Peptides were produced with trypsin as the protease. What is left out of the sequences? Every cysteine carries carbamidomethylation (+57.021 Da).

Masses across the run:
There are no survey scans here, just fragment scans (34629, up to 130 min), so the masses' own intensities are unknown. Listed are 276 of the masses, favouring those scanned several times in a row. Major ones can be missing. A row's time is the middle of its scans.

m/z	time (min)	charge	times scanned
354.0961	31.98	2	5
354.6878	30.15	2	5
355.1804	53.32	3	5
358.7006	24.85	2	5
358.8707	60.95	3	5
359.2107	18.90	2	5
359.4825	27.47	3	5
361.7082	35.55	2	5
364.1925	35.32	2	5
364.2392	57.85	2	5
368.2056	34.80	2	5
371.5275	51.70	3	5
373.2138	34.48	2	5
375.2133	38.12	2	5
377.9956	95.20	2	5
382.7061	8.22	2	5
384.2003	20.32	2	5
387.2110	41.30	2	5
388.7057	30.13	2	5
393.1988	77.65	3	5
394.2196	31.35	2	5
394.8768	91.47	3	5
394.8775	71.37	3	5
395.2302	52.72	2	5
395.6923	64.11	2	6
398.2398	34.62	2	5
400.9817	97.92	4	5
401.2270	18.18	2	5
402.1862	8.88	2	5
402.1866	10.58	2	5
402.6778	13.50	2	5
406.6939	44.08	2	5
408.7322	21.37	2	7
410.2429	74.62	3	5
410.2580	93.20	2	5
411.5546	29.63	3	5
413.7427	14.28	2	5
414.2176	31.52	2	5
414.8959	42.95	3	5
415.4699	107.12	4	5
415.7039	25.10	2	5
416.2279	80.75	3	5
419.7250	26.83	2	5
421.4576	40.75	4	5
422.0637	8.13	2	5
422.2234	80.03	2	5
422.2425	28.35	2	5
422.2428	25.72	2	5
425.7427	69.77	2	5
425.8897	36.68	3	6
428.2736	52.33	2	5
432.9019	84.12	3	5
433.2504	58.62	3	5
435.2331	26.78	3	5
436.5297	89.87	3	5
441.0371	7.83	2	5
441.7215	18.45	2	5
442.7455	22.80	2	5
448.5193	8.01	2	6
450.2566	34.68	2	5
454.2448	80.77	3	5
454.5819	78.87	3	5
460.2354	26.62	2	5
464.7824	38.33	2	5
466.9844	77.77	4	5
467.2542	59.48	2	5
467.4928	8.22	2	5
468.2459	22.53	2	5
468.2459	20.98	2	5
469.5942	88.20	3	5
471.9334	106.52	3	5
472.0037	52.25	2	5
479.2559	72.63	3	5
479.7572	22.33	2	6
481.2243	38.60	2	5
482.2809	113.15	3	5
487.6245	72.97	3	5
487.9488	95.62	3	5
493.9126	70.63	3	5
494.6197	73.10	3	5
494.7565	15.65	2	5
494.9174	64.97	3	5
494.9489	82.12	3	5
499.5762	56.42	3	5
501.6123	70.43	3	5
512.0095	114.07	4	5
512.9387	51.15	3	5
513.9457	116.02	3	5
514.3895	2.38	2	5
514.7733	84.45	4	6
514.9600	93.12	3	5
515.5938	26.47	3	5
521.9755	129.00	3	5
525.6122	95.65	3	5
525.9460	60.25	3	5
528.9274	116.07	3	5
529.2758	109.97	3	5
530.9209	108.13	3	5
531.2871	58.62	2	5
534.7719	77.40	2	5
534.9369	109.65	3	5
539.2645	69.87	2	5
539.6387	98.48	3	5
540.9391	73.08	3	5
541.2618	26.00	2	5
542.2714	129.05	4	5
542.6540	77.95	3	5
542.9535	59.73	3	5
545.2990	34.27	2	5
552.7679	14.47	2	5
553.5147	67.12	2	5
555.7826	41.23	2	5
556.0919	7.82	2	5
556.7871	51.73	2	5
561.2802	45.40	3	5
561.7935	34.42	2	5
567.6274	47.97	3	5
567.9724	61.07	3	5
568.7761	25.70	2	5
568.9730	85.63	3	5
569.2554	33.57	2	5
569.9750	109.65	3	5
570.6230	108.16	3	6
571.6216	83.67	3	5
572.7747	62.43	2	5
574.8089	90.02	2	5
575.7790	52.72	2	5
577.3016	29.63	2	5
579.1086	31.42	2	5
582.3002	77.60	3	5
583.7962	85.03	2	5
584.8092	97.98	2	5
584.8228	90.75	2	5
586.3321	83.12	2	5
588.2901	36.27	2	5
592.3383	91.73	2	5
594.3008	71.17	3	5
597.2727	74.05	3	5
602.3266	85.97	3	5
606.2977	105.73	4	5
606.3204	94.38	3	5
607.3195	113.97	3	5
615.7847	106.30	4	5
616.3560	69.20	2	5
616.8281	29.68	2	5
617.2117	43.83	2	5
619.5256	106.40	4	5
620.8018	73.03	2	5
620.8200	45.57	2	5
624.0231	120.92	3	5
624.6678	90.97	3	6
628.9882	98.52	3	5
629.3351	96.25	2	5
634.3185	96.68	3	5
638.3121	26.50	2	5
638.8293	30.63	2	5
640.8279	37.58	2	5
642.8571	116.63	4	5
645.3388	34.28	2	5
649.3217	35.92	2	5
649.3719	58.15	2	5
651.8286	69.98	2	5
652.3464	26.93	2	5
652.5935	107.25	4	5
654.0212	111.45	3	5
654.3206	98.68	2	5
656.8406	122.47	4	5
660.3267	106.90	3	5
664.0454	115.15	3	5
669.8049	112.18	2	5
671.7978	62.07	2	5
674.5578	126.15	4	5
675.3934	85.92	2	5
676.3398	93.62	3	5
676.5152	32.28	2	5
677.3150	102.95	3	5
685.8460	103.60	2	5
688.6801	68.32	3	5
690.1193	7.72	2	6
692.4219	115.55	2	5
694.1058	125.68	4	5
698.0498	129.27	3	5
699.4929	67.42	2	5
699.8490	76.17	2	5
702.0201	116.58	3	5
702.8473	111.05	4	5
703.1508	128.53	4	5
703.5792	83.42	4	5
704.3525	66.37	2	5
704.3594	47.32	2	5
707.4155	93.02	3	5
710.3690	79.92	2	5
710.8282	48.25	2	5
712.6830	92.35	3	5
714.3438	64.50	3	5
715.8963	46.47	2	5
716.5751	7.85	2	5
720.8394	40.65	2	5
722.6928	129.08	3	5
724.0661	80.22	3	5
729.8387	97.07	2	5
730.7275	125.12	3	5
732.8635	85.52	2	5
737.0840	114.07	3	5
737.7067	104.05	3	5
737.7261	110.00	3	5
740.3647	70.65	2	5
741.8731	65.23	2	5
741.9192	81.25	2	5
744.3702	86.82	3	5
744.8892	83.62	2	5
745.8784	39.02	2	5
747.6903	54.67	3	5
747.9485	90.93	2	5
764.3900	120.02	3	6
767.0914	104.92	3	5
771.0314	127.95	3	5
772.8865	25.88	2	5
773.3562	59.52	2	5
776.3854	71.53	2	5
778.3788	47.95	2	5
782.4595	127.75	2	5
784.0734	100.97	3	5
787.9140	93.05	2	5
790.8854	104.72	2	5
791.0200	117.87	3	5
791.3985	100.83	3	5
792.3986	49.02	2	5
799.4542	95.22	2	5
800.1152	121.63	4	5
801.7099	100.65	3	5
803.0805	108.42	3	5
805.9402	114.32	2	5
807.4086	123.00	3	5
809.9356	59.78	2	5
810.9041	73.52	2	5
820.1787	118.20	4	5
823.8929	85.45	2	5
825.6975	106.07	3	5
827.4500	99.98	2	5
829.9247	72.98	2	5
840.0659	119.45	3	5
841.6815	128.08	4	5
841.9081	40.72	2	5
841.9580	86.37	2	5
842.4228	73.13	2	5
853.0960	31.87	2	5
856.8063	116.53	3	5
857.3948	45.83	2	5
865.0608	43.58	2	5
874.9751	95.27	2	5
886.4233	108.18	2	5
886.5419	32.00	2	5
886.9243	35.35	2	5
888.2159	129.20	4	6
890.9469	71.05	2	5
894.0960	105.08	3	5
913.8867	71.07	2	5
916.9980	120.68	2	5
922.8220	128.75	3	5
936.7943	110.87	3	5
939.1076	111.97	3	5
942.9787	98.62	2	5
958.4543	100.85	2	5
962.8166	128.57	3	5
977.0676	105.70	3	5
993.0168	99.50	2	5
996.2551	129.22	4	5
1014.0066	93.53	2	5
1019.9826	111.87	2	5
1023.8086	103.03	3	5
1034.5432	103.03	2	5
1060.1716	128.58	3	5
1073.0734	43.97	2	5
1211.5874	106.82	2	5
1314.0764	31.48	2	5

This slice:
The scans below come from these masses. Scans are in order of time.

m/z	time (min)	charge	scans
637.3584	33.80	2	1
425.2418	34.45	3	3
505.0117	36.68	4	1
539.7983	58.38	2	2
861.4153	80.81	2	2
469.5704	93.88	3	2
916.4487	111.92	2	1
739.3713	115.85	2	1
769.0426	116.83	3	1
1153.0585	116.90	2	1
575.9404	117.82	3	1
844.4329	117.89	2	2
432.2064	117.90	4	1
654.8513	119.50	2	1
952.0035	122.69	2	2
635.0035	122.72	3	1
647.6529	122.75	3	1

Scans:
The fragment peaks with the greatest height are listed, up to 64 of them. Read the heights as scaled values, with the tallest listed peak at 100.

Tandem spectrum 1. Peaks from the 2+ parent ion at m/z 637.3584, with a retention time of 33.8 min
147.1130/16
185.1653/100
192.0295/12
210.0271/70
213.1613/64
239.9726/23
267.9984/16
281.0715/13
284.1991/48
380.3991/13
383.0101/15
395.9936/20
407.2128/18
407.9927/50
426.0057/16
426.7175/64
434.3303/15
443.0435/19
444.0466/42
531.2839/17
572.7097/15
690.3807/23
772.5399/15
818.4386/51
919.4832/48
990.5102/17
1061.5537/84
Best match: LVAATGASAADKAK
Estimated confidence: 0.70
Other contenders: IVAATGASAADKAK 0.20
Ions assigned (best match): 147.1130 -> y1, 185.1653 -> a2, 213.1613 -> b2, 284.1991 -> b3, 531.2839 -> y12 2+, 690.3807 -> y7, 818.4386 -> y9, 919.4832 -> y10, 990.5102 -> y11, 1061.5537 -> y12

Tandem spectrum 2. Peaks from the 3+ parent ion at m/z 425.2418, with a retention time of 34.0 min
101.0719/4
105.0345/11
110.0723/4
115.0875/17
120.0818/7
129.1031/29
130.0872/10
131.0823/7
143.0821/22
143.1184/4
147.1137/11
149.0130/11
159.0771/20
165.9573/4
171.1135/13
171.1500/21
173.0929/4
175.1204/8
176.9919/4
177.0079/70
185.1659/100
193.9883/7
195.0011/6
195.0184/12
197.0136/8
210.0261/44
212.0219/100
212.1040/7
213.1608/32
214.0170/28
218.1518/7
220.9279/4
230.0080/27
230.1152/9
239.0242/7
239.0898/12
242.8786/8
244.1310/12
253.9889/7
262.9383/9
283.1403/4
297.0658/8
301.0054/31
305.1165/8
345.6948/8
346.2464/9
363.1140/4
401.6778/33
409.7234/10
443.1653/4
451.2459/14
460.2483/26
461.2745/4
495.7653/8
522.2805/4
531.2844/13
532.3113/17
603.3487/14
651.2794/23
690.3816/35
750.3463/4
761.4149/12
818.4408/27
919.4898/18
Best match: LVAATGASAADKAK
Estimated confidence: 0.75
Other contenders: IVAATGASAADKAK 0.20
Ions assigned (best match): 129.1031 -> y1-H2O, 130.0872 -> y1-NH3, 147.1137 -> y1, 185.1659 -> a2, 212.1040 -> ATG-H2O internal, 213.1608 -> b2, 218.1518 -> y2, 230.1152 -> ATG internal, 244.1310 -> AAT internal, 345.6948 -> y7 2+, 346.2464 -> y3, 409.7234 -> y9 2+, 451.2459 -> y10-H2O 2+, 460.2483 -> y10 2+, 461.2745 -> y4, 495.7653 -> y11 2+, 522.2805 -> y12-H2O 2+, 531.2844 -> y12 2+, 532.3113 -> y5, 603.3487 -> y6, 690.3816 -> y7, 761.4149 -> y8, 818.4408 -> y9, 919.4898 -> y10

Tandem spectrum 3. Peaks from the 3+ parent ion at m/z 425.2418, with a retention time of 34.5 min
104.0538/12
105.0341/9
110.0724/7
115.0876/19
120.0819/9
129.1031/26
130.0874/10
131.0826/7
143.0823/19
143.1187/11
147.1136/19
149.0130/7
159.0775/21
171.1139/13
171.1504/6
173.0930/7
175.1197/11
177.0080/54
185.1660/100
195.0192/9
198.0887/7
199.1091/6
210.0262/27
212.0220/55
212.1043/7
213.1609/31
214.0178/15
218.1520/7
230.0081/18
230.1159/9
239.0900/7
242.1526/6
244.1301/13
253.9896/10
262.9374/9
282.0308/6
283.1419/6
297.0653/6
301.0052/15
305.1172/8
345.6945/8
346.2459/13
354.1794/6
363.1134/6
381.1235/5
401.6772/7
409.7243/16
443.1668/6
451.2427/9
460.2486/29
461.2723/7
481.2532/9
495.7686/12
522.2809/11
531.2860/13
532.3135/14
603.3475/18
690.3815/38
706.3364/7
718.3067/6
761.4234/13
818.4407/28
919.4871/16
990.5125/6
Best match: LVAATGASAADKAK
Estimated confidence: 0.75
Other contenders: IVAATGASAADKAK 0.20
Ions assigned (best match): 115.0876 -> AA-CO internal, 129.1031 -> y1-H2O, 130.0874 -> y1-NH3, 131.0826 -> TG-CO internal, 143.0823 -> AA internal, 143.1187 -> VA-CO internal, 147.1136 -> y1, 159.0775 -> TG internal, 171.1139 -> VA internal, 173.0930 -> AT internal, 185.1660 -> a2, 212.1043 -> ATG-H2O internal, 213.1609 -> b2, 218.1520 -> y2, 230.1159 -> ATG internal, 242.1526 -> VAA internal, 244.1301 -> DK internal, 345.6945 -> y7 2+, 346.2459 -> y3, 409.7243 -> y9 2+, 451.2427 -> y10-H2O 2+, 460.2486 -> y10 2+, 461.2723 -> y4, 495.7686 -> y11 2+, 522.2809 -> y12-H2O 2+, 531.2860 -> y12 2+, 532.3135 -> y5, 603.3475 -> y6, 690.3815 -> y7, 761.4234 -> y8, 818.4407 -> y9, 919.4871 -> y10, 990.5125 -> y11

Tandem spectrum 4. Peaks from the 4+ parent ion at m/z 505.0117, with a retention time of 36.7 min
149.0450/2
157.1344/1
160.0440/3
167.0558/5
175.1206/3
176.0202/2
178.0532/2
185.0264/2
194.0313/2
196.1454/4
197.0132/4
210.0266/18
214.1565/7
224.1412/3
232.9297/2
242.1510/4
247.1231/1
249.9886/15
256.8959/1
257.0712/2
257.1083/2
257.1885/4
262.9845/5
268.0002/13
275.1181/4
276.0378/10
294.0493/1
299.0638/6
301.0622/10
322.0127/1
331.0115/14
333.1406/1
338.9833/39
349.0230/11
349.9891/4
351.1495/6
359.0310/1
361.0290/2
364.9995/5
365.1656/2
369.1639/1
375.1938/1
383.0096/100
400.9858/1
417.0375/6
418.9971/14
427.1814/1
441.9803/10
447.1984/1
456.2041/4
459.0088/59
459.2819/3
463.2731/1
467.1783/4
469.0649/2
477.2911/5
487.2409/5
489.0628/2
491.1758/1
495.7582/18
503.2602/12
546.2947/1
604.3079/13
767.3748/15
Best match: no confident match

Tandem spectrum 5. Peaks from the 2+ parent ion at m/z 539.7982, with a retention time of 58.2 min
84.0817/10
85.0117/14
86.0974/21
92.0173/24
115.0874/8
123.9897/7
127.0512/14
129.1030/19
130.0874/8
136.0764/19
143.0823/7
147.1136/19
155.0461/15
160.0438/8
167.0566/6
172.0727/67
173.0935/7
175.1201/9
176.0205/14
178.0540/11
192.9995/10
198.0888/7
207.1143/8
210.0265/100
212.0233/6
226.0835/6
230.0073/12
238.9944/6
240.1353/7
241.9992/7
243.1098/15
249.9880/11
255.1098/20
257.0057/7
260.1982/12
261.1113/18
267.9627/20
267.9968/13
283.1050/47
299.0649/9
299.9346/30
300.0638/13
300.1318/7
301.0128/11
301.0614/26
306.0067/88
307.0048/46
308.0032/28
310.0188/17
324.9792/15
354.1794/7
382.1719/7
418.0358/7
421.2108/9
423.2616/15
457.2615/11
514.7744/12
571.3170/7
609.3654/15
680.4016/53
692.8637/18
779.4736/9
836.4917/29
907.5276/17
Best match: GNAGVASVYLK
Estimated confidence: 0.99
Ions assigned: 84.0817 -> imm. K-NH3, 86.0974 -> imm. L/I, 129.1030 -> y1-H2O, 130.0874 -> y1-NH3, 136.0764 -> imm. Y, 147.1136 -> y1, 155.0461 -> b2-NH3, 172.0727 -> b2, 226.0835 -> b3-NH3, 243.1098 -> b3, 260.1982 -> y2, 283.1050 -> b4-NH3, 300.1318 -> b4, 382.1719 -> b5-NH3, 421.2108 -> ASVY internal, 423.2616 -> y3, 609.3654 -> y5, 680.4016 -> y6, 779.4736 -> y7, 836.4917 -> y8, 907.5276 -> y9

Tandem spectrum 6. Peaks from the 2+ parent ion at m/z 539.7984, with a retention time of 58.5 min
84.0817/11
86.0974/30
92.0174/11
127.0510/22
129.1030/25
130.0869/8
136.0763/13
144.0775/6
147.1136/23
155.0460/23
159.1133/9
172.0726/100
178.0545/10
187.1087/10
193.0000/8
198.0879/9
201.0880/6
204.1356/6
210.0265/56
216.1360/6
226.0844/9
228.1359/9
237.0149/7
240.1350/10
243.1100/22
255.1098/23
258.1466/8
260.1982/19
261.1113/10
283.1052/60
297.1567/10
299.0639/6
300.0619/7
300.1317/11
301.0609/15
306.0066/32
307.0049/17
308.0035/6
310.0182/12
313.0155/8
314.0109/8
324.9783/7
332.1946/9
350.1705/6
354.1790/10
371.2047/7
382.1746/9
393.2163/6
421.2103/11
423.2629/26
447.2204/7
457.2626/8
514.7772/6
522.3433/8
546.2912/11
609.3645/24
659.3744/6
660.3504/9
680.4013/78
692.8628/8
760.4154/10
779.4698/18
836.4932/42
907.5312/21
Same precursor as scan 5 and at about the same time. Shared peaks include that scan's y1, y2, y3, y5, y6, y7, y8 and y9.
Best match: GNAGVASVYLK
Estimated confidence: 0.99
Ions assigned: 84.0817 -> imm. K-NH3, 86.0974 -> imm. L/I, 129.1030 -> y1-H2O, 130.0869 -> y1-NH3, 136.0763 -> imm. Y, 144.0775 -> a2, 147.1136 -> y1, 155.0460 -> b2-NH3, 159.1133 -> SV-CO internal, 172.0726 -> b2, 187.1087 -> SV internal, 226.0844 -> b3-NH3, 228.1359 -> AGV internal, 240.1350 -> VAS-H2O internal, 243.1100 -> b3, 258.1466 -> VAS internal, 260.1982 -> y2, 283.1052 -> b4-NH3, 300.1317 -> b4, 332.1946 -> y6-NH3 2+, 350.1705 -> SVY internal, 382.1746 -> b5-NH3, 421.2103 -> ASVY internal, 423.2629 -> y3, 609.3645 -> y5, 680.4013 -> y6, 779.4698 -> y7, 836.4932 -> y8, 907.5312 -> y9

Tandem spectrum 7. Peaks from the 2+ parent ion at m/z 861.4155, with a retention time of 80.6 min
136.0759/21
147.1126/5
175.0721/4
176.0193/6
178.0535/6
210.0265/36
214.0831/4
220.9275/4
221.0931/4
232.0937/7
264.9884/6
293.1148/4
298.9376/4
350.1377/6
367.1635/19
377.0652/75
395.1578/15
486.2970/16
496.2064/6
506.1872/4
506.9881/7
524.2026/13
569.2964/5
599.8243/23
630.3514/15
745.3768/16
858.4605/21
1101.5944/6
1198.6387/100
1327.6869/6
Best match: SSGYEPGSVIDGSPELK
Estimated confidence: 0.99
Ions assigned: 136.0759 -> imm. Y, 147.1126 -> y1, 175.0721 -> b2, 214.0831 -> b3-H2O, 221.0931 -> GY internal, 232.0937 -> b3, 293.1148 -> YE internal, 350.1377 -> GYE internal, 367.1635 -> a4, 395.1578 -> b4, 486.2970 -> y4, 496.2064 -> a5, 506.1872 -> b5-H2O, 524.2026 -> b5, 569.2964 -> PGSVID internal, 599.8243 -> y12 2+, 630.3514 -> y6, 745.3768 -> y7, 858.4605 -> y8, 1101.5944 -> y11, 1198.6387 -> y12, 1327.6869 -> y13

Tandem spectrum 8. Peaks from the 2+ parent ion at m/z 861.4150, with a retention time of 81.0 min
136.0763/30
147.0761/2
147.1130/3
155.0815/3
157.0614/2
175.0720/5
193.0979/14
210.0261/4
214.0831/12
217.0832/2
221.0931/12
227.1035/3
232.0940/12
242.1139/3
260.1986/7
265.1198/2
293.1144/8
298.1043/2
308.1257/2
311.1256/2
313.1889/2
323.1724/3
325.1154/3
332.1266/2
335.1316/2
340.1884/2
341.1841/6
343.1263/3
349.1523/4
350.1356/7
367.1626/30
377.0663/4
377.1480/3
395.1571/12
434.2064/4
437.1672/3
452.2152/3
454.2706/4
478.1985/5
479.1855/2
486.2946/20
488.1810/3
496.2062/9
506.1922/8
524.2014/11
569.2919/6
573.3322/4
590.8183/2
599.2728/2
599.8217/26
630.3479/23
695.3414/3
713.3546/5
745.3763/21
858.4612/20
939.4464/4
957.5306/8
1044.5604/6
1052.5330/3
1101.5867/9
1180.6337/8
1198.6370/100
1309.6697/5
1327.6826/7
The same precursor as scan 7 and at about the same time. Recurring here: scan 7's y4, y6, y7, y8, y11, y12, y12 2+ and y13.
Best match: SSGYEPGSVIDGSPELK
Estimated confidence: 0.99
Ions assigned: 136.0763 -> imm. Y, 147.0761 -> a2, 147.1130 -> y1, 155.0815 -> PG internal, 157.0614 -> b2-H2O, 175.0720 -> b2, 193.0979 -> GY-CO internal, 214.0831 -> b3-H2O, 221.0931 -> GY internal, 227.1035 -> EP internal, 232.0940 -> b3, 242.1139 -> PGS internal, 260.1986 -> y2, 265.1198 -> YE-CO internal, 293.1144 -> YE internal, 308.1257 -> SGY internal, 332.1266 -> GYE-H2O internal, 340.1884 -> PEL internal, 341.1841 -> PGSV internal, 350.1356 -> GYE internal, 367.1626 -> a4, 377.1480 -> b4-H2O, 395.1571 -> b4, 437.1672 -> SGYE internal, 454.2706 -> PGSVI internal, 486.2946 -> y4, 496.2062 -> a5, 506.1922 -> b5-H2O, 524.2014 -> b5, 569.2919 -> PGSVID internal, 573.3322 -> y5, 590.8183 -> y12-H2O 2+, 599.8217 -> y12 2+, 630.3479 -> y6, 745.3763 -> y7, 858.4612 -> y8, 957.5306 -> y9, 1044.5604 -> y10, 1101.5867 -> y11, 1180.6337 -> y12-H2O, 1198.6370 -> y12, 1309.6697 -> y13-H2O, 1327.6826 -> y13

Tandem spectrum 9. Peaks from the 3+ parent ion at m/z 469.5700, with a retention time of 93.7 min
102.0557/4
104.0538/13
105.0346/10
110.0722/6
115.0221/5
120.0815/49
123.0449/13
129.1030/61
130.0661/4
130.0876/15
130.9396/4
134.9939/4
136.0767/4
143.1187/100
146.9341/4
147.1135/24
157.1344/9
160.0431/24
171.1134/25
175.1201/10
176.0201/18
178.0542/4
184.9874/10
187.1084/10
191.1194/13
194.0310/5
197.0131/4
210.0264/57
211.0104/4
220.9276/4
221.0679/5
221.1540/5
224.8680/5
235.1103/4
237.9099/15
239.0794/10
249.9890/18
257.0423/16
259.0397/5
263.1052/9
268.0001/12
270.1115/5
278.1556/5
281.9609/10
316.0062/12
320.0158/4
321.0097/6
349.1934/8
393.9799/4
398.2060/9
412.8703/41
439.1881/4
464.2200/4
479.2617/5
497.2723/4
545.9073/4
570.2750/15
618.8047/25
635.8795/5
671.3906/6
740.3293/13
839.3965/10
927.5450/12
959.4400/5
Best match: GIPGDKVFEDAMK
Estimated confidence: 0.99
Ions assigned: 102.0557 -> imm. E, 104.0538 -> imm. M, 120.0815 -> imm. F, 129.1030 -> y1-H2O, 130.0876 -> y1-NH3, 143.1187 -> a2, 147.1135 -> y1, 171.1134 -> b2, 270.1115 -> PGD internal, 278.1556 -> y2, 349.1934 -> y3, 398.2060 -> PGDK internal, 412.8703 -> y11 3+, 464.2200 -> y4, 497.2723 -> PGDKV internal, 570.2750 -> y10 2+, 618.8047 -> y11 2+, 740.3293 -> y6, 839.3965 -> y7

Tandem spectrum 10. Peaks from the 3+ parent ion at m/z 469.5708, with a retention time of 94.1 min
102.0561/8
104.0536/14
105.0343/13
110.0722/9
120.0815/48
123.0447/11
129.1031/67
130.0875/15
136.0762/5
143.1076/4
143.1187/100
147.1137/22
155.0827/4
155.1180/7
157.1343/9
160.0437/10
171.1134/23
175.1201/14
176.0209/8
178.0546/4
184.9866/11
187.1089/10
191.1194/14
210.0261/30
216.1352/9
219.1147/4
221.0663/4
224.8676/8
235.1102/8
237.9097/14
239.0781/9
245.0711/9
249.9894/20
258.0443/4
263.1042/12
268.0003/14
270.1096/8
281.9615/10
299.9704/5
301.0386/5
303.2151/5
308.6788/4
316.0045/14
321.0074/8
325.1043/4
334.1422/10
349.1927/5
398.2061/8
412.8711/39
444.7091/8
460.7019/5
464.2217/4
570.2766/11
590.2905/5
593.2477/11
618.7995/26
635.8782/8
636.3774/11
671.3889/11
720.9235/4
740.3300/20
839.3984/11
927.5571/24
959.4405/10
The same precursor as scan 9 and at about the same time. Shared peaks include that scan's y1, y3, y4, y6, y7, y10 2+, y11 2+ and y11 3+.
Best match: GIPGDKVFEDAMK
Estimated confidence: 0.99
Ions assigned: 102.0561 -> imm. E, 104.0536 -> imm. M, 120.0815 -> imm. F, 129.1031 -> y1-H2O, 130.0875 -> y1-NH3, 143.1187 -> a2, 147.1137 -> y1, 171.1134 -> b2, 270.1096 -> PGD internal, 349.1927 -> y3, 398.2061 -> PGDK internal, 412.8711 -> y11 3+, 464.2217 -> y4, 570.2766 -> y10 2+, 618.7995 -> y11 2+, 740.3300 -> y6, 839.3984 -> y7

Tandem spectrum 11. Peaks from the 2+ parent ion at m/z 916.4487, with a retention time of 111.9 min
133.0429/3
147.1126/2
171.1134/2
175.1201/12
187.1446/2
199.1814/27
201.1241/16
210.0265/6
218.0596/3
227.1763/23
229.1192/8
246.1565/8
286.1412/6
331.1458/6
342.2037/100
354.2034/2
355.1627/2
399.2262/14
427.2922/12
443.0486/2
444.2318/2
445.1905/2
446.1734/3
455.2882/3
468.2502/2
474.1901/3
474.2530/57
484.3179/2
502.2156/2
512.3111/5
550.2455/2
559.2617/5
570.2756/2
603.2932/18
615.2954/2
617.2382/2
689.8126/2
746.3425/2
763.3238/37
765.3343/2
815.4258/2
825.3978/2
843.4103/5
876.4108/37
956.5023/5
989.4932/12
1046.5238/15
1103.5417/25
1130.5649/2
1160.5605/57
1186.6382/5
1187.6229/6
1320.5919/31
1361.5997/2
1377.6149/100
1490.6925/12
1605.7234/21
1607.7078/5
Best match: ILDIGCGGGLLCEPMAR
Estimated confidence: 0.98
Ions assigned: 133.0429 -> imm. C(cam), 171.1134 -> IG internal, 175.1201 -> y1, 199.1814 -> a2, 201.1241 -> LD-CO internal, 218.0596 -> GC internal, 227.1763 -> b2, 229.1192 -> LD internal, 246.1565 -> y2, 286.1412 -> DIG internal, 331.1458 -> IGC internal, 342.2037 -> b3, 399.2262 -> LDIG internal, 427.2922 -> a4, 444.2318 -> GLLC internal, 446.1734 -> DIGC internal, 455.2882 -> b4, 474.2530 -> y4, 484.3179 -> a5, 512.3111 -> b5, 603.2932 -> y5, 763.3238 -> y6, 825.3978 -> b9-H2O, 843.4103 -> b9, 876.4108 -> y7, 956.5023 -> b10, 989.4932 -> y8, 1046.5238 -> y9, 1103.5417 -> y10, 1160.5605 -> y11, 1320.5919 -> y12, 1377.6149 -> y13, 1490.6925 -> y14, 1605.7234 -> y15

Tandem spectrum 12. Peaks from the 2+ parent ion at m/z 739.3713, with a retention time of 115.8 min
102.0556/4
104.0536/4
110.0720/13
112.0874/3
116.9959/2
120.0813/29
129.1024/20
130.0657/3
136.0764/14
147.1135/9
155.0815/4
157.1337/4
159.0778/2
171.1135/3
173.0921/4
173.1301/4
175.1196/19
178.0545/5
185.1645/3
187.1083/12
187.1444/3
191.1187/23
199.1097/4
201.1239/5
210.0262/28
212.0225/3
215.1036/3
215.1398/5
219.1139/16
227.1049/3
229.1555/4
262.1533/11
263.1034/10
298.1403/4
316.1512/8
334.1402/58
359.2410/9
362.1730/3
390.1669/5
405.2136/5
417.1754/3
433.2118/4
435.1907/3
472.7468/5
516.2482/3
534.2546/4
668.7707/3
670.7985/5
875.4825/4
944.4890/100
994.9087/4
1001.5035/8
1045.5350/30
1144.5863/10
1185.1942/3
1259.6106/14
Best match: AFDVTPEMLDLAR
Estimated confidence: 0.99
Ions assigned: 102.0556 -> imm. E, 104.0536 -> imm. M, 112.0874 -> imm. R-NH3, 120.0813 -> imm. F, 171.1135 -> TP-CO internal, 173.1301 -> VT-CO internal, 175.1196 -> y1, 187.1083 -> DV-CO internal, 191.1187 -> a2, 199.1097 -> TP internal, 201.1239 -> VT internal, 215.1036 -> DV internal, 219.1139 -> b2, 227.1049 -> PE internal, 263.1034 -> FD internal, 298.1403 -> DVT-H2O internal, 316.1512 -> DVT internal, 334.1402 -> b3, 359.2410 -> y3, 362.1730 -> FDV internal, 405.2136 -> a4, 433.2118 -> b4, 472.7468 -> y8 2+, 516.2482 -> b5-H2O, 534.2546 -> b5, 944.4890 -> y8, 1045.5350 -> y9

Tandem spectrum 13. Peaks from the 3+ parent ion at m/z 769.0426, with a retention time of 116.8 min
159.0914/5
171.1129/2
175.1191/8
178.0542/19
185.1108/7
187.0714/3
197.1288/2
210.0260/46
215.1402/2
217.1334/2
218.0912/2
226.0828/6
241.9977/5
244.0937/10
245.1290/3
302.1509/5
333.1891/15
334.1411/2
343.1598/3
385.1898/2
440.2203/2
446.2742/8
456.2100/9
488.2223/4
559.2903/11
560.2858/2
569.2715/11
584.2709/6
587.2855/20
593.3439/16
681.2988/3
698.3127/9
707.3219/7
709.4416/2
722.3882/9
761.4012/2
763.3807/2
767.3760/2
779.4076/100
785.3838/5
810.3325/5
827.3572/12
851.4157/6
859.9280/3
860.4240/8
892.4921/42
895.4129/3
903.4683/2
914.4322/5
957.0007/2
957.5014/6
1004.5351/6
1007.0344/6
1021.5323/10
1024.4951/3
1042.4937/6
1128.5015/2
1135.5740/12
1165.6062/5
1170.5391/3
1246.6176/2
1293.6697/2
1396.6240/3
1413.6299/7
Best match: VGEGPFPTEQQNEIGEFLGTR
Estimated confidence: 0.99
Ions assigned: 171.1129 -> IG internal, 175.1191 -> y1, 187.0714 -> GE internal, 217.1334 -> PF-CO internal, 226.0828 -> NE-H2O internal, 244.0937 -> NE internal, 245.1290 -> PF internal, 302.1509 -> GPF internal, 333.1891 -> y3, 334.1411 -> GEF internal, 343.1598 -> b4, 440.2203 -> b5, 446.2742 -> y4, 456.2100 -> PTEQ internal, 559.2903 -> y10-H2O 2+, 569.2715 -> b6-H2O, 584.2709 -> PTEQQ internal, 587.2855 -> b6, 593.3439 -> y5, 698.3127 -> PTEQQN internal, 722.3882 -> y6, 761.4012 -> y7-H2O, 763.3807 -> precursor-NH3 3+, 767.3760 -> b8-H2O, 779.4076 -> y7, 785.3838 -> b8, 851.4157 -> y15-NH3 2+, 859.9280 -> y15 2+, 892.4921 -> y8, 914.4322 -> b9, 1021.5323 -> y9, 1042.4937 -> b10, 1135.5740 -> y10, 1170.5391 -> b11, 1246.6176 -> y11-NH3, 1396.6240 -> b13-NH3, 1413.6299 -> b13

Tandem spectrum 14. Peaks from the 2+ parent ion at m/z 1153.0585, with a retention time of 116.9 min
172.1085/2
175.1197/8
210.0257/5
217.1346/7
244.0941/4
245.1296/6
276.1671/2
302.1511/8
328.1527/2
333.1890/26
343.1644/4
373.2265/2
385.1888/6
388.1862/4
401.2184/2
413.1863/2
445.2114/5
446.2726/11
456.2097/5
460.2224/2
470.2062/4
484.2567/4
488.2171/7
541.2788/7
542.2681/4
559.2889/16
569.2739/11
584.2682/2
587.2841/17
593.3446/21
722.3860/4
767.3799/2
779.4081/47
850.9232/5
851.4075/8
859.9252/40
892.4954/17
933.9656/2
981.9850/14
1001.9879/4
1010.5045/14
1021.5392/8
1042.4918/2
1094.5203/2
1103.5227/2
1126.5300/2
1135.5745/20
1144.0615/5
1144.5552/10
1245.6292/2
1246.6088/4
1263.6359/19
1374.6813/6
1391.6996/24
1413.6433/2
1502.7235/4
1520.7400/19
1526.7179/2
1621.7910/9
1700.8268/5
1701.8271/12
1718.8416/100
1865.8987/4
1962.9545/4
The same neutral mass as scan 13, at another charge and at about the same time. Shared peaks include that scan's y4, y5, y6, y7, y8, y9, y10 and y15 2+.
Best match: VGEGPFPTEQQNEIGEFLGTR
Estimated confidence: 0.99
Ions assigned: 175.1197 -> y1, 217.1346 -> PF-CO internal, 244.0941 -> NE internal, 245.1296 -> PF internal, 276.1671 -> y2, 302.1511 -> GPF internal, 328.1527 -> PTE internal, 333.1890 -> y3, 343.1644 -> b4, 446.2726 -> y4, 456.2097 -> PTEQ internal, 559.2889 -> y10-H2O 2+, 569.2739 -> b6-H2O, 584.2682 -> PTEQQ internal, 587.2841 -> b6, 593.3446 -> y5, 722.3860 -> y6, 767.3799 -> b8-H2O, 779.4081 -> y7, 850.9232 -> y15-H2O 2+, 851.4075 -> y15-NH3 2+, 859.9252 -> y15 2+, 892.4954 -> y8, 981.9850 -> y17 2+, 1001.9879 -> y18-NH3 2+, 1010.5045 -> y18 2+, 1021.5392 -> y9, 1042.4918 -> b10, 1094.5203 -> y20-H2O 2+, 1103.5227 -> y20 2+, 1135.5745 -> y10, 1144.0615 -> precursor-H2O 2+, 1144.5552 -> precursor-NH3 2+, 1245.6292 -> y11-H2O, 1246.6088 -> y11-NH3, 1263.6359 -> y11, 1374.6813 -> y12-NH3, 1391.6996 -> y12, 1413.6433 -> b13, 1502.7235 -> y13-H2O, 1520.7400 -> y13, 1526.7179 -> b14, 1621.7910 -> y14, 1700.8268 -> y15-H2O, 1701.8271 -> y15-NH3, 1718.8416 -> y15, 1865.8987 -> y16, 1962.9545 -> y17

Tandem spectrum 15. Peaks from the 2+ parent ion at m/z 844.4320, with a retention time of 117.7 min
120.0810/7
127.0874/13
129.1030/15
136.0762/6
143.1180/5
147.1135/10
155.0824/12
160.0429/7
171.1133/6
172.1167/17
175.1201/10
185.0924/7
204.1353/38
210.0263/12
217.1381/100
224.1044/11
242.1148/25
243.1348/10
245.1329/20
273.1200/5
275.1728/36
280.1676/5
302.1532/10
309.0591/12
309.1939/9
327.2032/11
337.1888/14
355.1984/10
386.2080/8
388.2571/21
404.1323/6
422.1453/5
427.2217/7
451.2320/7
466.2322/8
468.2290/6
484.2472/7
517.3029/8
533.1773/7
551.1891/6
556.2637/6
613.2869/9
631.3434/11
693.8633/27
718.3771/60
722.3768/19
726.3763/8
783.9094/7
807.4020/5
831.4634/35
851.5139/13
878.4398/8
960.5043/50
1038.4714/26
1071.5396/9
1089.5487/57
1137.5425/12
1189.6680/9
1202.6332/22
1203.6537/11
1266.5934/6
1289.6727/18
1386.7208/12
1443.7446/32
Best match: MIGPSLEEISNELAGK
Estimated confidence: 0.99
Ions assigned: 127.0874 -> GP-CO internal, 129.1030 -> y1-H2O, 143.1180 -> IG-CO internal, 147.1135 -> y1, 155.0824 -> GP internal, 171.1133 -> IG internal, 185.0924 -> PS internal, 204.1353 -> y2, 217.1381 -> a2, 224.1044 -> GPS-H2O internal, 242.1148 -> GPS internal, 243.1348 -> LE internal, 245.1329 -> b2, 275.1728 -> y3, 302.1532 -> b3, 355.1984 -> IGPS internal, 388.2571 -> y4, 427.2217 -> PSLE internal, 468.2290 -> b5-H2O, 517.3029 -> y5, 556.2637 -> PSLEE internal, 631.3434 -> y6, 693.8633 -> y13 2+, 718.3771 -> y7, 722.3768 -> y14 2+, 831.4634 -> y8, 960.5043 -> y9, 1071.5396 -> y10-H2O, 1089.5487 -> y10, 1202.6332 -> y11, 1289.6727 -> y12, 1386.7208 -> y13, 1443.7446 -> y14

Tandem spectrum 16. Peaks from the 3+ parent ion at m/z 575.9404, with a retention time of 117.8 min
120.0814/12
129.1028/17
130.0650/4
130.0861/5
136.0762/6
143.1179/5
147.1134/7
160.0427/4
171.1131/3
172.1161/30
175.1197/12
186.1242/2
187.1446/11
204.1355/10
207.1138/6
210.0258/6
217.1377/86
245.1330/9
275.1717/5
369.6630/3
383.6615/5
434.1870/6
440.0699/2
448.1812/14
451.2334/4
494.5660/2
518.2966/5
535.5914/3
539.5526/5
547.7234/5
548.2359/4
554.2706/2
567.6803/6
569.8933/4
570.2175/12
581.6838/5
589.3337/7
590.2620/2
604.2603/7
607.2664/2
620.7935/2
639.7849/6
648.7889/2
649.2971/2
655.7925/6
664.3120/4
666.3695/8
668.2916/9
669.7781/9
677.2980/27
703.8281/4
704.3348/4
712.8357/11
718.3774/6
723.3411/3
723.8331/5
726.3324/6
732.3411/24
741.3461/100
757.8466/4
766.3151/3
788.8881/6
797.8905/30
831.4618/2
Compared with scan 15, this peptide measures about 37.95 Da heavier. The peaks in common include that scan's b2, y1, y2, y3, y7 and y8. Moved by the same mass, divided by the ion's charge: that scan's y13 2+ to 712.8357, y14 2+ to 741.3461.
Best match: MIGPSLEEISNELAGK and a calcium ion in place of two protons (+37.947 Da), position not fixed by the fragments
Estimated confidence: 0.90
Ions assigned: 129.1028 -> y1-H2O, 130.0861 -> y1-NH3, 143.1179 -> IG-CO internal, 147.1134 -> y1, 171.1131 -> IG internal, 186.1242 -> y2-H2O, 204.1355 -> y2, 217.1377 -> a2, 245.1330 -> b2, 275.1717 -> y3, 494.5660 -> y14 3+, 620.7935 -> y11 2+, 655.7925 -> y12-NH3 2+, 664.3120 -> y12 2+, 703.8281 -> y13-H2O 2+, 704.3348 -> y13-H2O 2+ 13C, 712.8357 -> y13 2+, 718.3774 -> y7, 732.3411 -> y14-H2O 2+, 741.3461 -> y14 2+, 766.3151 -> b7, 788.8881 -> y15-H2O 2+, 797.8905 -> y15 2+, 831.4618 -> y8

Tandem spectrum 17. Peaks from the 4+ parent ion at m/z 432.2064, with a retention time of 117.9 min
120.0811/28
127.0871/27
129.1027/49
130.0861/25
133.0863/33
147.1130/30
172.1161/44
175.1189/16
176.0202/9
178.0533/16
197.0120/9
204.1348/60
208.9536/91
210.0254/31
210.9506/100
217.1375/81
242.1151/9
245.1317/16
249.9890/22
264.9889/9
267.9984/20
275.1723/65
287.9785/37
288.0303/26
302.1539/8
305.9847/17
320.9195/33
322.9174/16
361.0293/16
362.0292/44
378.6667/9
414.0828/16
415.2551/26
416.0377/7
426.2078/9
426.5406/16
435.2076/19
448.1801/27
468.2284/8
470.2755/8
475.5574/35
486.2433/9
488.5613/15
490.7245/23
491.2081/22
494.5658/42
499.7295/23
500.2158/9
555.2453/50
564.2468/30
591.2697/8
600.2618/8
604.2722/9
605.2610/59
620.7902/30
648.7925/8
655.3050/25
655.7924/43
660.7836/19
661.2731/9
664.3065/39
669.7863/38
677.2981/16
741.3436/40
Same neutral mass as scan 16, at another charge and at about the same time. A modification may sit on another residue here, which would move the fragments between the two sites. Shared peaks include that scan's b2, y1, y2, y3, y11 2+, y12 2+ and y14 2+.
Best match: MIGPSLEEISNELAGK + a calcium ion in place of two protons (+37.947 Da) (site open)
Estimated confidence: 0.90
Ions assigned: 129.1027 -> y1-H2O, 130.0861 -> y1-NH3, 147.1130 -> y1, 204.1348 -> y2, 217.1375 -> a2, 242.1151 -> GPS internal, 245.1317 -> b2, 275.1723 -> y3, 302.1539 -> b3, 378.6667 -> y7 2+, 435.2076 -> y8 2+, 468.2284 -> b5-H2O, 486.2433 -> b5, 490.7245 -> y9-H2O 2+, 499.7295 -> y9 2+, 555.2453 -> y5, 564.2468 -> y10 2+, 620.7902 -> y11 2+, 655.3050 -> y12-H2O 2+, 655.7924 -> y12-NH3 2+, 664.3065 -> y12 2+, 741.3436 -> y14 2+

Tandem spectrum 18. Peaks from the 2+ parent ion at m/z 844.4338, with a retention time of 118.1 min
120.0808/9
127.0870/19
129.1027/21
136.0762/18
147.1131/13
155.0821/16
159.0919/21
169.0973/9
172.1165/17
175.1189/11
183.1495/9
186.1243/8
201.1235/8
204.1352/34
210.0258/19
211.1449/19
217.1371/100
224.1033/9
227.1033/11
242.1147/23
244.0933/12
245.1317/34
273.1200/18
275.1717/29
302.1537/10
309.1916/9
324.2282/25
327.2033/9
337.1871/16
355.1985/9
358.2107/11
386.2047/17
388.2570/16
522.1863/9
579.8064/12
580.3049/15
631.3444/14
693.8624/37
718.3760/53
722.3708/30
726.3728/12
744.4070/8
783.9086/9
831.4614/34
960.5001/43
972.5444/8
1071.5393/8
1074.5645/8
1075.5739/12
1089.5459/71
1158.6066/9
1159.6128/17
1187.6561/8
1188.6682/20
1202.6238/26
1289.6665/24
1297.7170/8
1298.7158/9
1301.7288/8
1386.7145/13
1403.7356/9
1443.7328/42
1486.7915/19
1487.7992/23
The same precursor as scan 15 and at about the same time. Recurring here: scan 15's y9, y10, y11, y12, y13, y13 2+, y14 and y14 2+.
Best match: MIGPSLEEISNELAGK
Estimated confidence: 0.99
Ions assigned: 127.0870 -> GP-CO internal, 129.1027 -> y1-H2O, 147.1131 -> y1, 155.0821 -> GP internal, 186.1243 -> y2-H2O, 201.1235 -> SL internal, 204.1352 -> y2, 217.1371 -> a2, 224.1033 -> GPS-H2O internal, 242.1147 -> GPS internal, 244.0933 -> NE internal, 245.1317 -> b2, 275.1717 -> y3, 302.1537 -> b3, 355.1985 -> IGPS internal, 388.2570 -> y4, 631.3444 -> y6, 693.8624 -> y13 2+, 718.3760 -> y7, 722.3708 -> y14 2+, 831.4614 -> y8, 960.5001 -> y9, 1071.5393 -> y10-H2O, 1089.5459 -> y10, 1202.6238 -> y11, 1289.6665 -> y12, 1386.7145 -> y13, 1443.7328 -> y14
Likely interfering peptide: ASNLIIVDELTLAEGK (2+), giving 273.1200 -> b3, 386.2047 -> b4, 1074.5645 -> y10, 1187.6561 -> y11

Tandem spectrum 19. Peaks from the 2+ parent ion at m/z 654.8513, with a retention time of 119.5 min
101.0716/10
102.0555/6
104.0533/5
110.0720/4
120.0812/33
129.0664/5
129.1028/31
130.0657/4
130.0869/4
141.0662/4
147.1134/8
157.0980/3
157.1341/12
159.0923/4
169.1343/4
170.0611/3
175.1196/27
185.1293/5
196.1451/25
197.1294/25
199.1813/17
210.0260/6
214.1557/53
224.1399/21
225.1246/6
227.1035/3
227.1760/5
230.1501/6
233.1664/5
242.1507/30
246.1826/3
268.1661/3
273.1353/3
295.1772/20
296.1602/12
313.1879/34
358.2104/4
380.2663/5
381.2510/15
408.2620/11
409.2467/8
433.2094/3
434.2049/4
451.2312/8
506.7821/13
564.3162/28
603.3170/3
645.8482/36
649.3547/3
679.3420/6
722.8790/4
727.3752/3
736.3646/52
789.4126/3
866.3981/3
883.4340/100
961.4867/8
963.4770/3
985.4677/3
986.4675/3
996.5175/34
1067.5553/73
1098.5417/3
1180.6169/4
Best match: QLAIFGDIFER
Estimated confidence: 0.99
Ions assigned: 101.0716 -> a1, 102.0555 -> imm. E, 120.0812 -> imm. F, 157.1341 -> LA-CO internal, 175.1196 -> y1, 185.1293 -> LA internal, 214.1557 -> a2, 224.1399 -> b2-H2O, 225.1246 -> b2-NH3, 242.1507 -> b2, 295.1772 -> b3-H2O, 296.1602 -> b3-NH3, 313.1879 -> b3, 408.2620 -> b4-H2O, 409.2467 -> b4-NH3, 433.2094 -> IFGD internal, 434.2049 -> y3-NH3, 451.2312 -> y3, 564.3162 -> y4, 645.8482 -> precursor-H2O 2+, 679.3420 -> y5, 727.3752 -> b7-H2O, 736.3646 -> y6, 883.4340 -> y7, 996.5175 -> y8, 1067.5553 -> y9

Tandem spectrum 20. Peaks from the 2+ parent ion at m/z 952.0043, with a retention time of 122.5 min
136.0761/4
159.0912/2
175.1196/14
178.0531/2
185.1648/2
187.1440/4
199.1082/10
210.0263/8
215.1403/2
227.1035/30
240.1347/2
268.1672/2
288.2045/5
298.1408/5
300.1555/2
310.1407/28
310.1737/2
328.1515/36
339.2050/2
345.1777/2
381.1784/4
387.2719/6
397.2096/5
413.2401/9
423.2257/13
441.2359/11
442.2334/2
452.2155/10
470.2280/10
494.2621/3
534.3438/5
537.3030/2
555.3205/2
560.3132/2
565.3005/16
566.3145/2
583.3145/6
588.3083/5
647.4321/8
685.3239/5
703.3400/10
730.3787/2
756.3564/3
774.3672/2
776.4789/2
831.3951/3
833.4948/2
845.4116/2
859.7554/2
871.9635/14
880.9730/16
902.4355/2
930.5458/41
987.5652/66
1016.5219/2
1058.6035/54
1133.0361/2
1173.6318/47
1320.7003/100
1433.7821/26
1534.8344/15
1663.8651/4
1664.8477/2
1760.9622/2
Best match: AAPETIFDAGPGELFVLR
Estimated confidence: 0.99
Ions assigned: 175.1196 -> y1, 187.1440 -> TI-CO internal, 199.1082 -> PE-CO internal, 215.1403 -> TI internal, 227.1035 -> PE internal, 240.1347 -> b3, 288.2045 -> y2, 298.1408 -> APE internal, 300.1555 -> GEL internal, 310.1407 -> PET-H2O internal, 328.1515 -> PET internal, 387.2719 -> y3, 397.2096 -> PGEL internal, 441.2359 -> PETI internal, 442.2334 -> a5, 452.2155 -> b5-H2O, 470.2280 -> b5, 534.3438 -> y4, 555.3205 -> a6, 565.3005 -> b6-H2O, 583.3145 -> b6, 588.3083 -> PETIF internal, 647.4321 -> y5, 730.3787 -> b7, 776.4789 -> y6, 833.4948 -> y7, 845.4116 -> b8, 871.9635 -> y16-H2O 2+, 880.9730 -> y16 2+, 930.5458 -> y8, 987.5652 -> y9, 1058.6035 -> y10, 1173.6318 -> y11, 1320.7003 -> y12, 1433.7821 -> y13, 1534.8344 -> y14, 1663.8651 -> y15

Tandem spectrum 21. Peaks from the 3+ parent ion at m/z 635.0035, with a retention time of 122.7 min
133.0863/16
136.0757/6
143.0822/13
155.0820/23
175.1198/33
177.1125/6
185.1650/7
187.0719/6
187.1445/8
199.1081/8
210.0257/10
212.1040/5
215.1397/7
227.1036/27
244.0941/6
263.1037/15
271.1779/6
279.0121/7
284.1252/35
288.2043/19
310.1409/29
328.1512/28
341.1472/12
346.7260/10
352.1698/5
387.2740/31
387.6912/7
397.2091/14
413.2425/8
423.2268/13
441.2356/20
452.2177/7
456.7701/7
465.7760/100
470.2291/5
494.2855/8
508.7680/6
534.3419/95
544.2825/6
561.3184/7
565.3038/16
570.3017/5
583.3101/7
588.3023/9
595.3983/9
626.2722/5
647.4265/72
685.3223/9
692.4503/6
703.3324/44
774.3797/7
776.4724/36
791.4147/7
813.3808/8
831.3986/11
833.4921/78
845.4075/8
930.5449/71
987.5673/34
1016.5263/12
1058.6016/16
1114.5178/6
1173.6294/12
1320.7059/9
The same neutral mass as scan 20, at another charge and at about the same time. The peaks in common include scan 20's y5, y6, y7, y8, y9, y10, y11 and y12.
Best match: AAPETIFDAGPGELFVLR
Estimated confidence: 0.99
Ions assigned: 143.0822 -> b2, 155.0820 -> GP internal, 175.1198 -> y1, 187.0719 -> DA internal, 187.1445 -> TI-CO internal, 199.1081 -> PE-CO internal, 212.1040 -> GPG internal, 215.1397 -> TI internal, 227.1036 -> PE internal, 244.0941 -> DAG internal, 263.1037 -> FD internal, 271.1779 -> y2-NH3, 284.1252 -> PGE internal, 288.2043 -> y2, 310.1409 -> PET-H2O internal, 328.1512 -> PET internal, 341.1472 -> DAGP internal, 387.2740 -> y3, 397.2091 -> PGEL internal, 441.2356 -> PETI internal, 452.2177 -> b5-H2O, 456.7701 -> y8-H2O 2+, 465.7760 -> y8 2+, 470.2291 -> b5, 494.2855 -> y9 2+, 534.3419 -> y4, 544.2825 -> PGELF internal, 565.3038 -> b6-H2O, 583.3101 -> b6, 588.3023 -> PETIF internal, 647.4265 -> y5, 703.3324 -> PETIFD internal, 776.4724 -> y6, 833.4921 -> y7, 845.4075 -> b8, 930.5449 -> y8, 987.5673 -> y9, 1058.6016 -> y10, 1173.6294 -> y11, 1320.7059 -> y12

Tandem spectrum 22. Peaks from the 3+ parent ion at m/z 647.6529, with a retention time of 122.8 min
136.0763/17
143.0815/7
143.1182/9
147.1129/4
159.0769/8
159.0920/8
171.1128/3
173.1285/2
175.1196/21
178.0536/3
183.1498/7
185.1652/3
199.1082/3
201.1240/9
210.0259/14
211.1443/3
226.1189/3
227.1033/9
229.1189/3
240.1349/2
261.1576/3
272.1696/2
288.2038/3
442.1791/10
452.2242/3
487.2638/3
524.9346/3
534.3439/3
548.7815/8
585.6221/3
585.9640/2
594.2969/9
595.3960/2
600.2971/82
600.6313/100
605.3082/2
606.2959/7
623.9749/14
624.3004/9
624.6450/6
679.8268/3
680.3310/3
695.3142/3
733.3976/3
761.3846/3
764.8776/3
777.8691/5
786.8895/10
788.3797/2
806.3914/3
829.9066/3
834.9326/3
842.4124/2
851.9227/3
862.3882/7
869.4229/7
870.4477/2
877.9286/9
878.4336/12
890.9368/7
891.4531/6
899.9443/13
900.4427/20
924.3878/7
Relative to scan 20, the neutral mass is about 37.94 Da heavier. Recurring here: that scan's b3, y1, y2 and y4. Shifted by that mass, divided by the ion's charge: that scan's y16 2+ to 899.9443.
Best match: AAPETIFDAGPGELFVLR, carrying a calcium ion in place of two protons (+37.947 Da) at an undetermined site
Estimated confidence: 0.90
Ions assigned: 143.0815 -> b2, 175.1196 -> y1, 240.1349 -> b3, 288.2038 -> y2, 534.3439 -> y4, 548.7815 -> y10 2+, 600.2971 -> y16 3+, 600.6313 -> y16 3+ 13C, 606.2959 -> y11 2+, 623.9749 -> y17 3+, 679.8268 -> y12 2+, 680.3310 -> y12 2+ 13C, 786.8895 -> y14 2+, 842.4124 -> y15-H2O 2+, 890.9368 -> y16-H2O 2+, 899.9443 -> y16 2+, 900.4427 -> y16 2+ 13C

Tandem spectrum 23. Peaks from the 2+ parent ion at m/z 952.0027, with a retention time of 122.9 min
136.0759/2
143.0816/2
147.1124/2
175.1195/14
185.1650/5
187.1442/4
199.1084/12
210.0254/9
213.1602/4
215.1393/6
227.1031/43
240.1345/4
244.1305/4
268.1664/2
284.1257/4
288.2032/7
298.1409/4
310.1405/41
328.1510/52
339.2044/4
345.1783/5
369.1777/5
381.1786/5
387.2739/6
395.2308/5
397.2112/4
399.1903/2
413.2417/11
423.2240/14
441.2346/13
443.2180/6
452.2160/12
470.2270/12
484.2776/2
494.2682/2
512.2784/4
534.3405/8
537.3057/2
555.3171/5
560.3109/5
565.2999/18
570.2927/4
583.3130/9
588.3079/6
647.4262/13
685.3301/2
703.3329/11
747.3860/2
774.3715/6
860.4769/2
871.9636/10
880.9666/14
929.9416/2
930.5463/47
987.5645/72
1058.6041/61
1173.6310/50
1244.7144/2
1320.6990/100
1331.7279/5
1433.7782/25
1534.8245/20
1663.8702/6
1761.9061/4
The same neutral mass as scan 21, at another charge and at about the same time. Shared peaks include that scan's y3, y4, y5, y8, y9, y10, y11 and y12.
Best match: AAPETIFDAGPGELFVLR
Estimated confidence: 0.99
Ions assigned: 143.0816 -> b2, 175.1195 -> y1, 185.1650 -> VL-CO internal, 187.1442 -> TI-CO internal, 199.1084 -> PE-CO internal, 213.1602 -> VL internal, 215.1393 -> TI internal, 227.1031 -> PE internal, 240.1345 -> b3, 284.1257 -> PGE internal, 288.2032 -> y2, 298.1409 -> APE internal, 310.1405 -> PET-H2O internal, 328.1510 -> PET internal, 369.1777 -> b4, 387.2739 -> y3, 397.2112 -> PGEL internal, 399.1903 -> APET internal, 441.2346 -> PETI internal, 452.2160 -> b5-H2O, 470.2270 -> b5, 534.3405 -> y4, 555.3171 -> a6, 565.2999 -> b6-H2O, 583.3130 -> b6, 588.3079 -> PETIF internal, 647.4262 -> y5, 703.3329 -> PETIFD internal, 871.9636 -> y16-H2O 2+, 880.9666 -> y16 2+, 930.5463 -> y8, 987.5645 -> y9, 1058.6041 -> y10, 1173.6310 -> y11, 1320.6990 -> y12, 1433.7782 -> y13, 1534.8245 -> y14, 1663.8702 -> y15

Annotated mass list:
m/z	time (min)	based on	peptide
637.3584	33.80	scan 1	LVAATGASAADKAK (I or L uncertain)
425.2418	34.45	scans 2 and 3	LVAATGASAADKAK (I or L uncertain)
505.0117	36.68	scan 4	unassigned
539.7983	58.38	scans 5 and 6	GNAGVASVYLK
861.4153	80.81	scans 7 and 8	SSGYEPGSVIDGSPELK
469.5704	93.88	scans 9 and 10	GIPGDKVFEDAMK
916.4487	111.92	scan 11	ILDIGCGGGLLCEPMAR
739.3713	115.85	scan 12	AFDVTPEMLDLAR
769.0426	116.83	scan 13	VGEGPFPTEQQNEIGEFLGTR
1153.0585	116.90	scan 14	VGEGPFPTEQQNEIGEFLGTR
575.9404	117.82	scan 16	MIGPSLEEISNELAGK with a calcium ion in place of two protons (+37.947 Da) (unlocalised)
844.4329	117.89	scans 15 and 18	MIGPSLEEISNELAGK
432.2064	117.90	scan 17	MIGPSLEEISNELAGK + a calcium ion in place of two protons (+37.947 Da) (site open)
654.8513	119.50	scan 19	QLAIFGDIFER
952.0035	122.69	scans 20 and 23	AAPETIFDAGPGELFVLR
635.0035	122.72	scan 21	AAPETIFDAGPGELFVLR
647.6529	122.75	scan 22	AAPETIFDAGPGELFVLR + a calcium ion in place of two protons (+37.947 Da) (site open)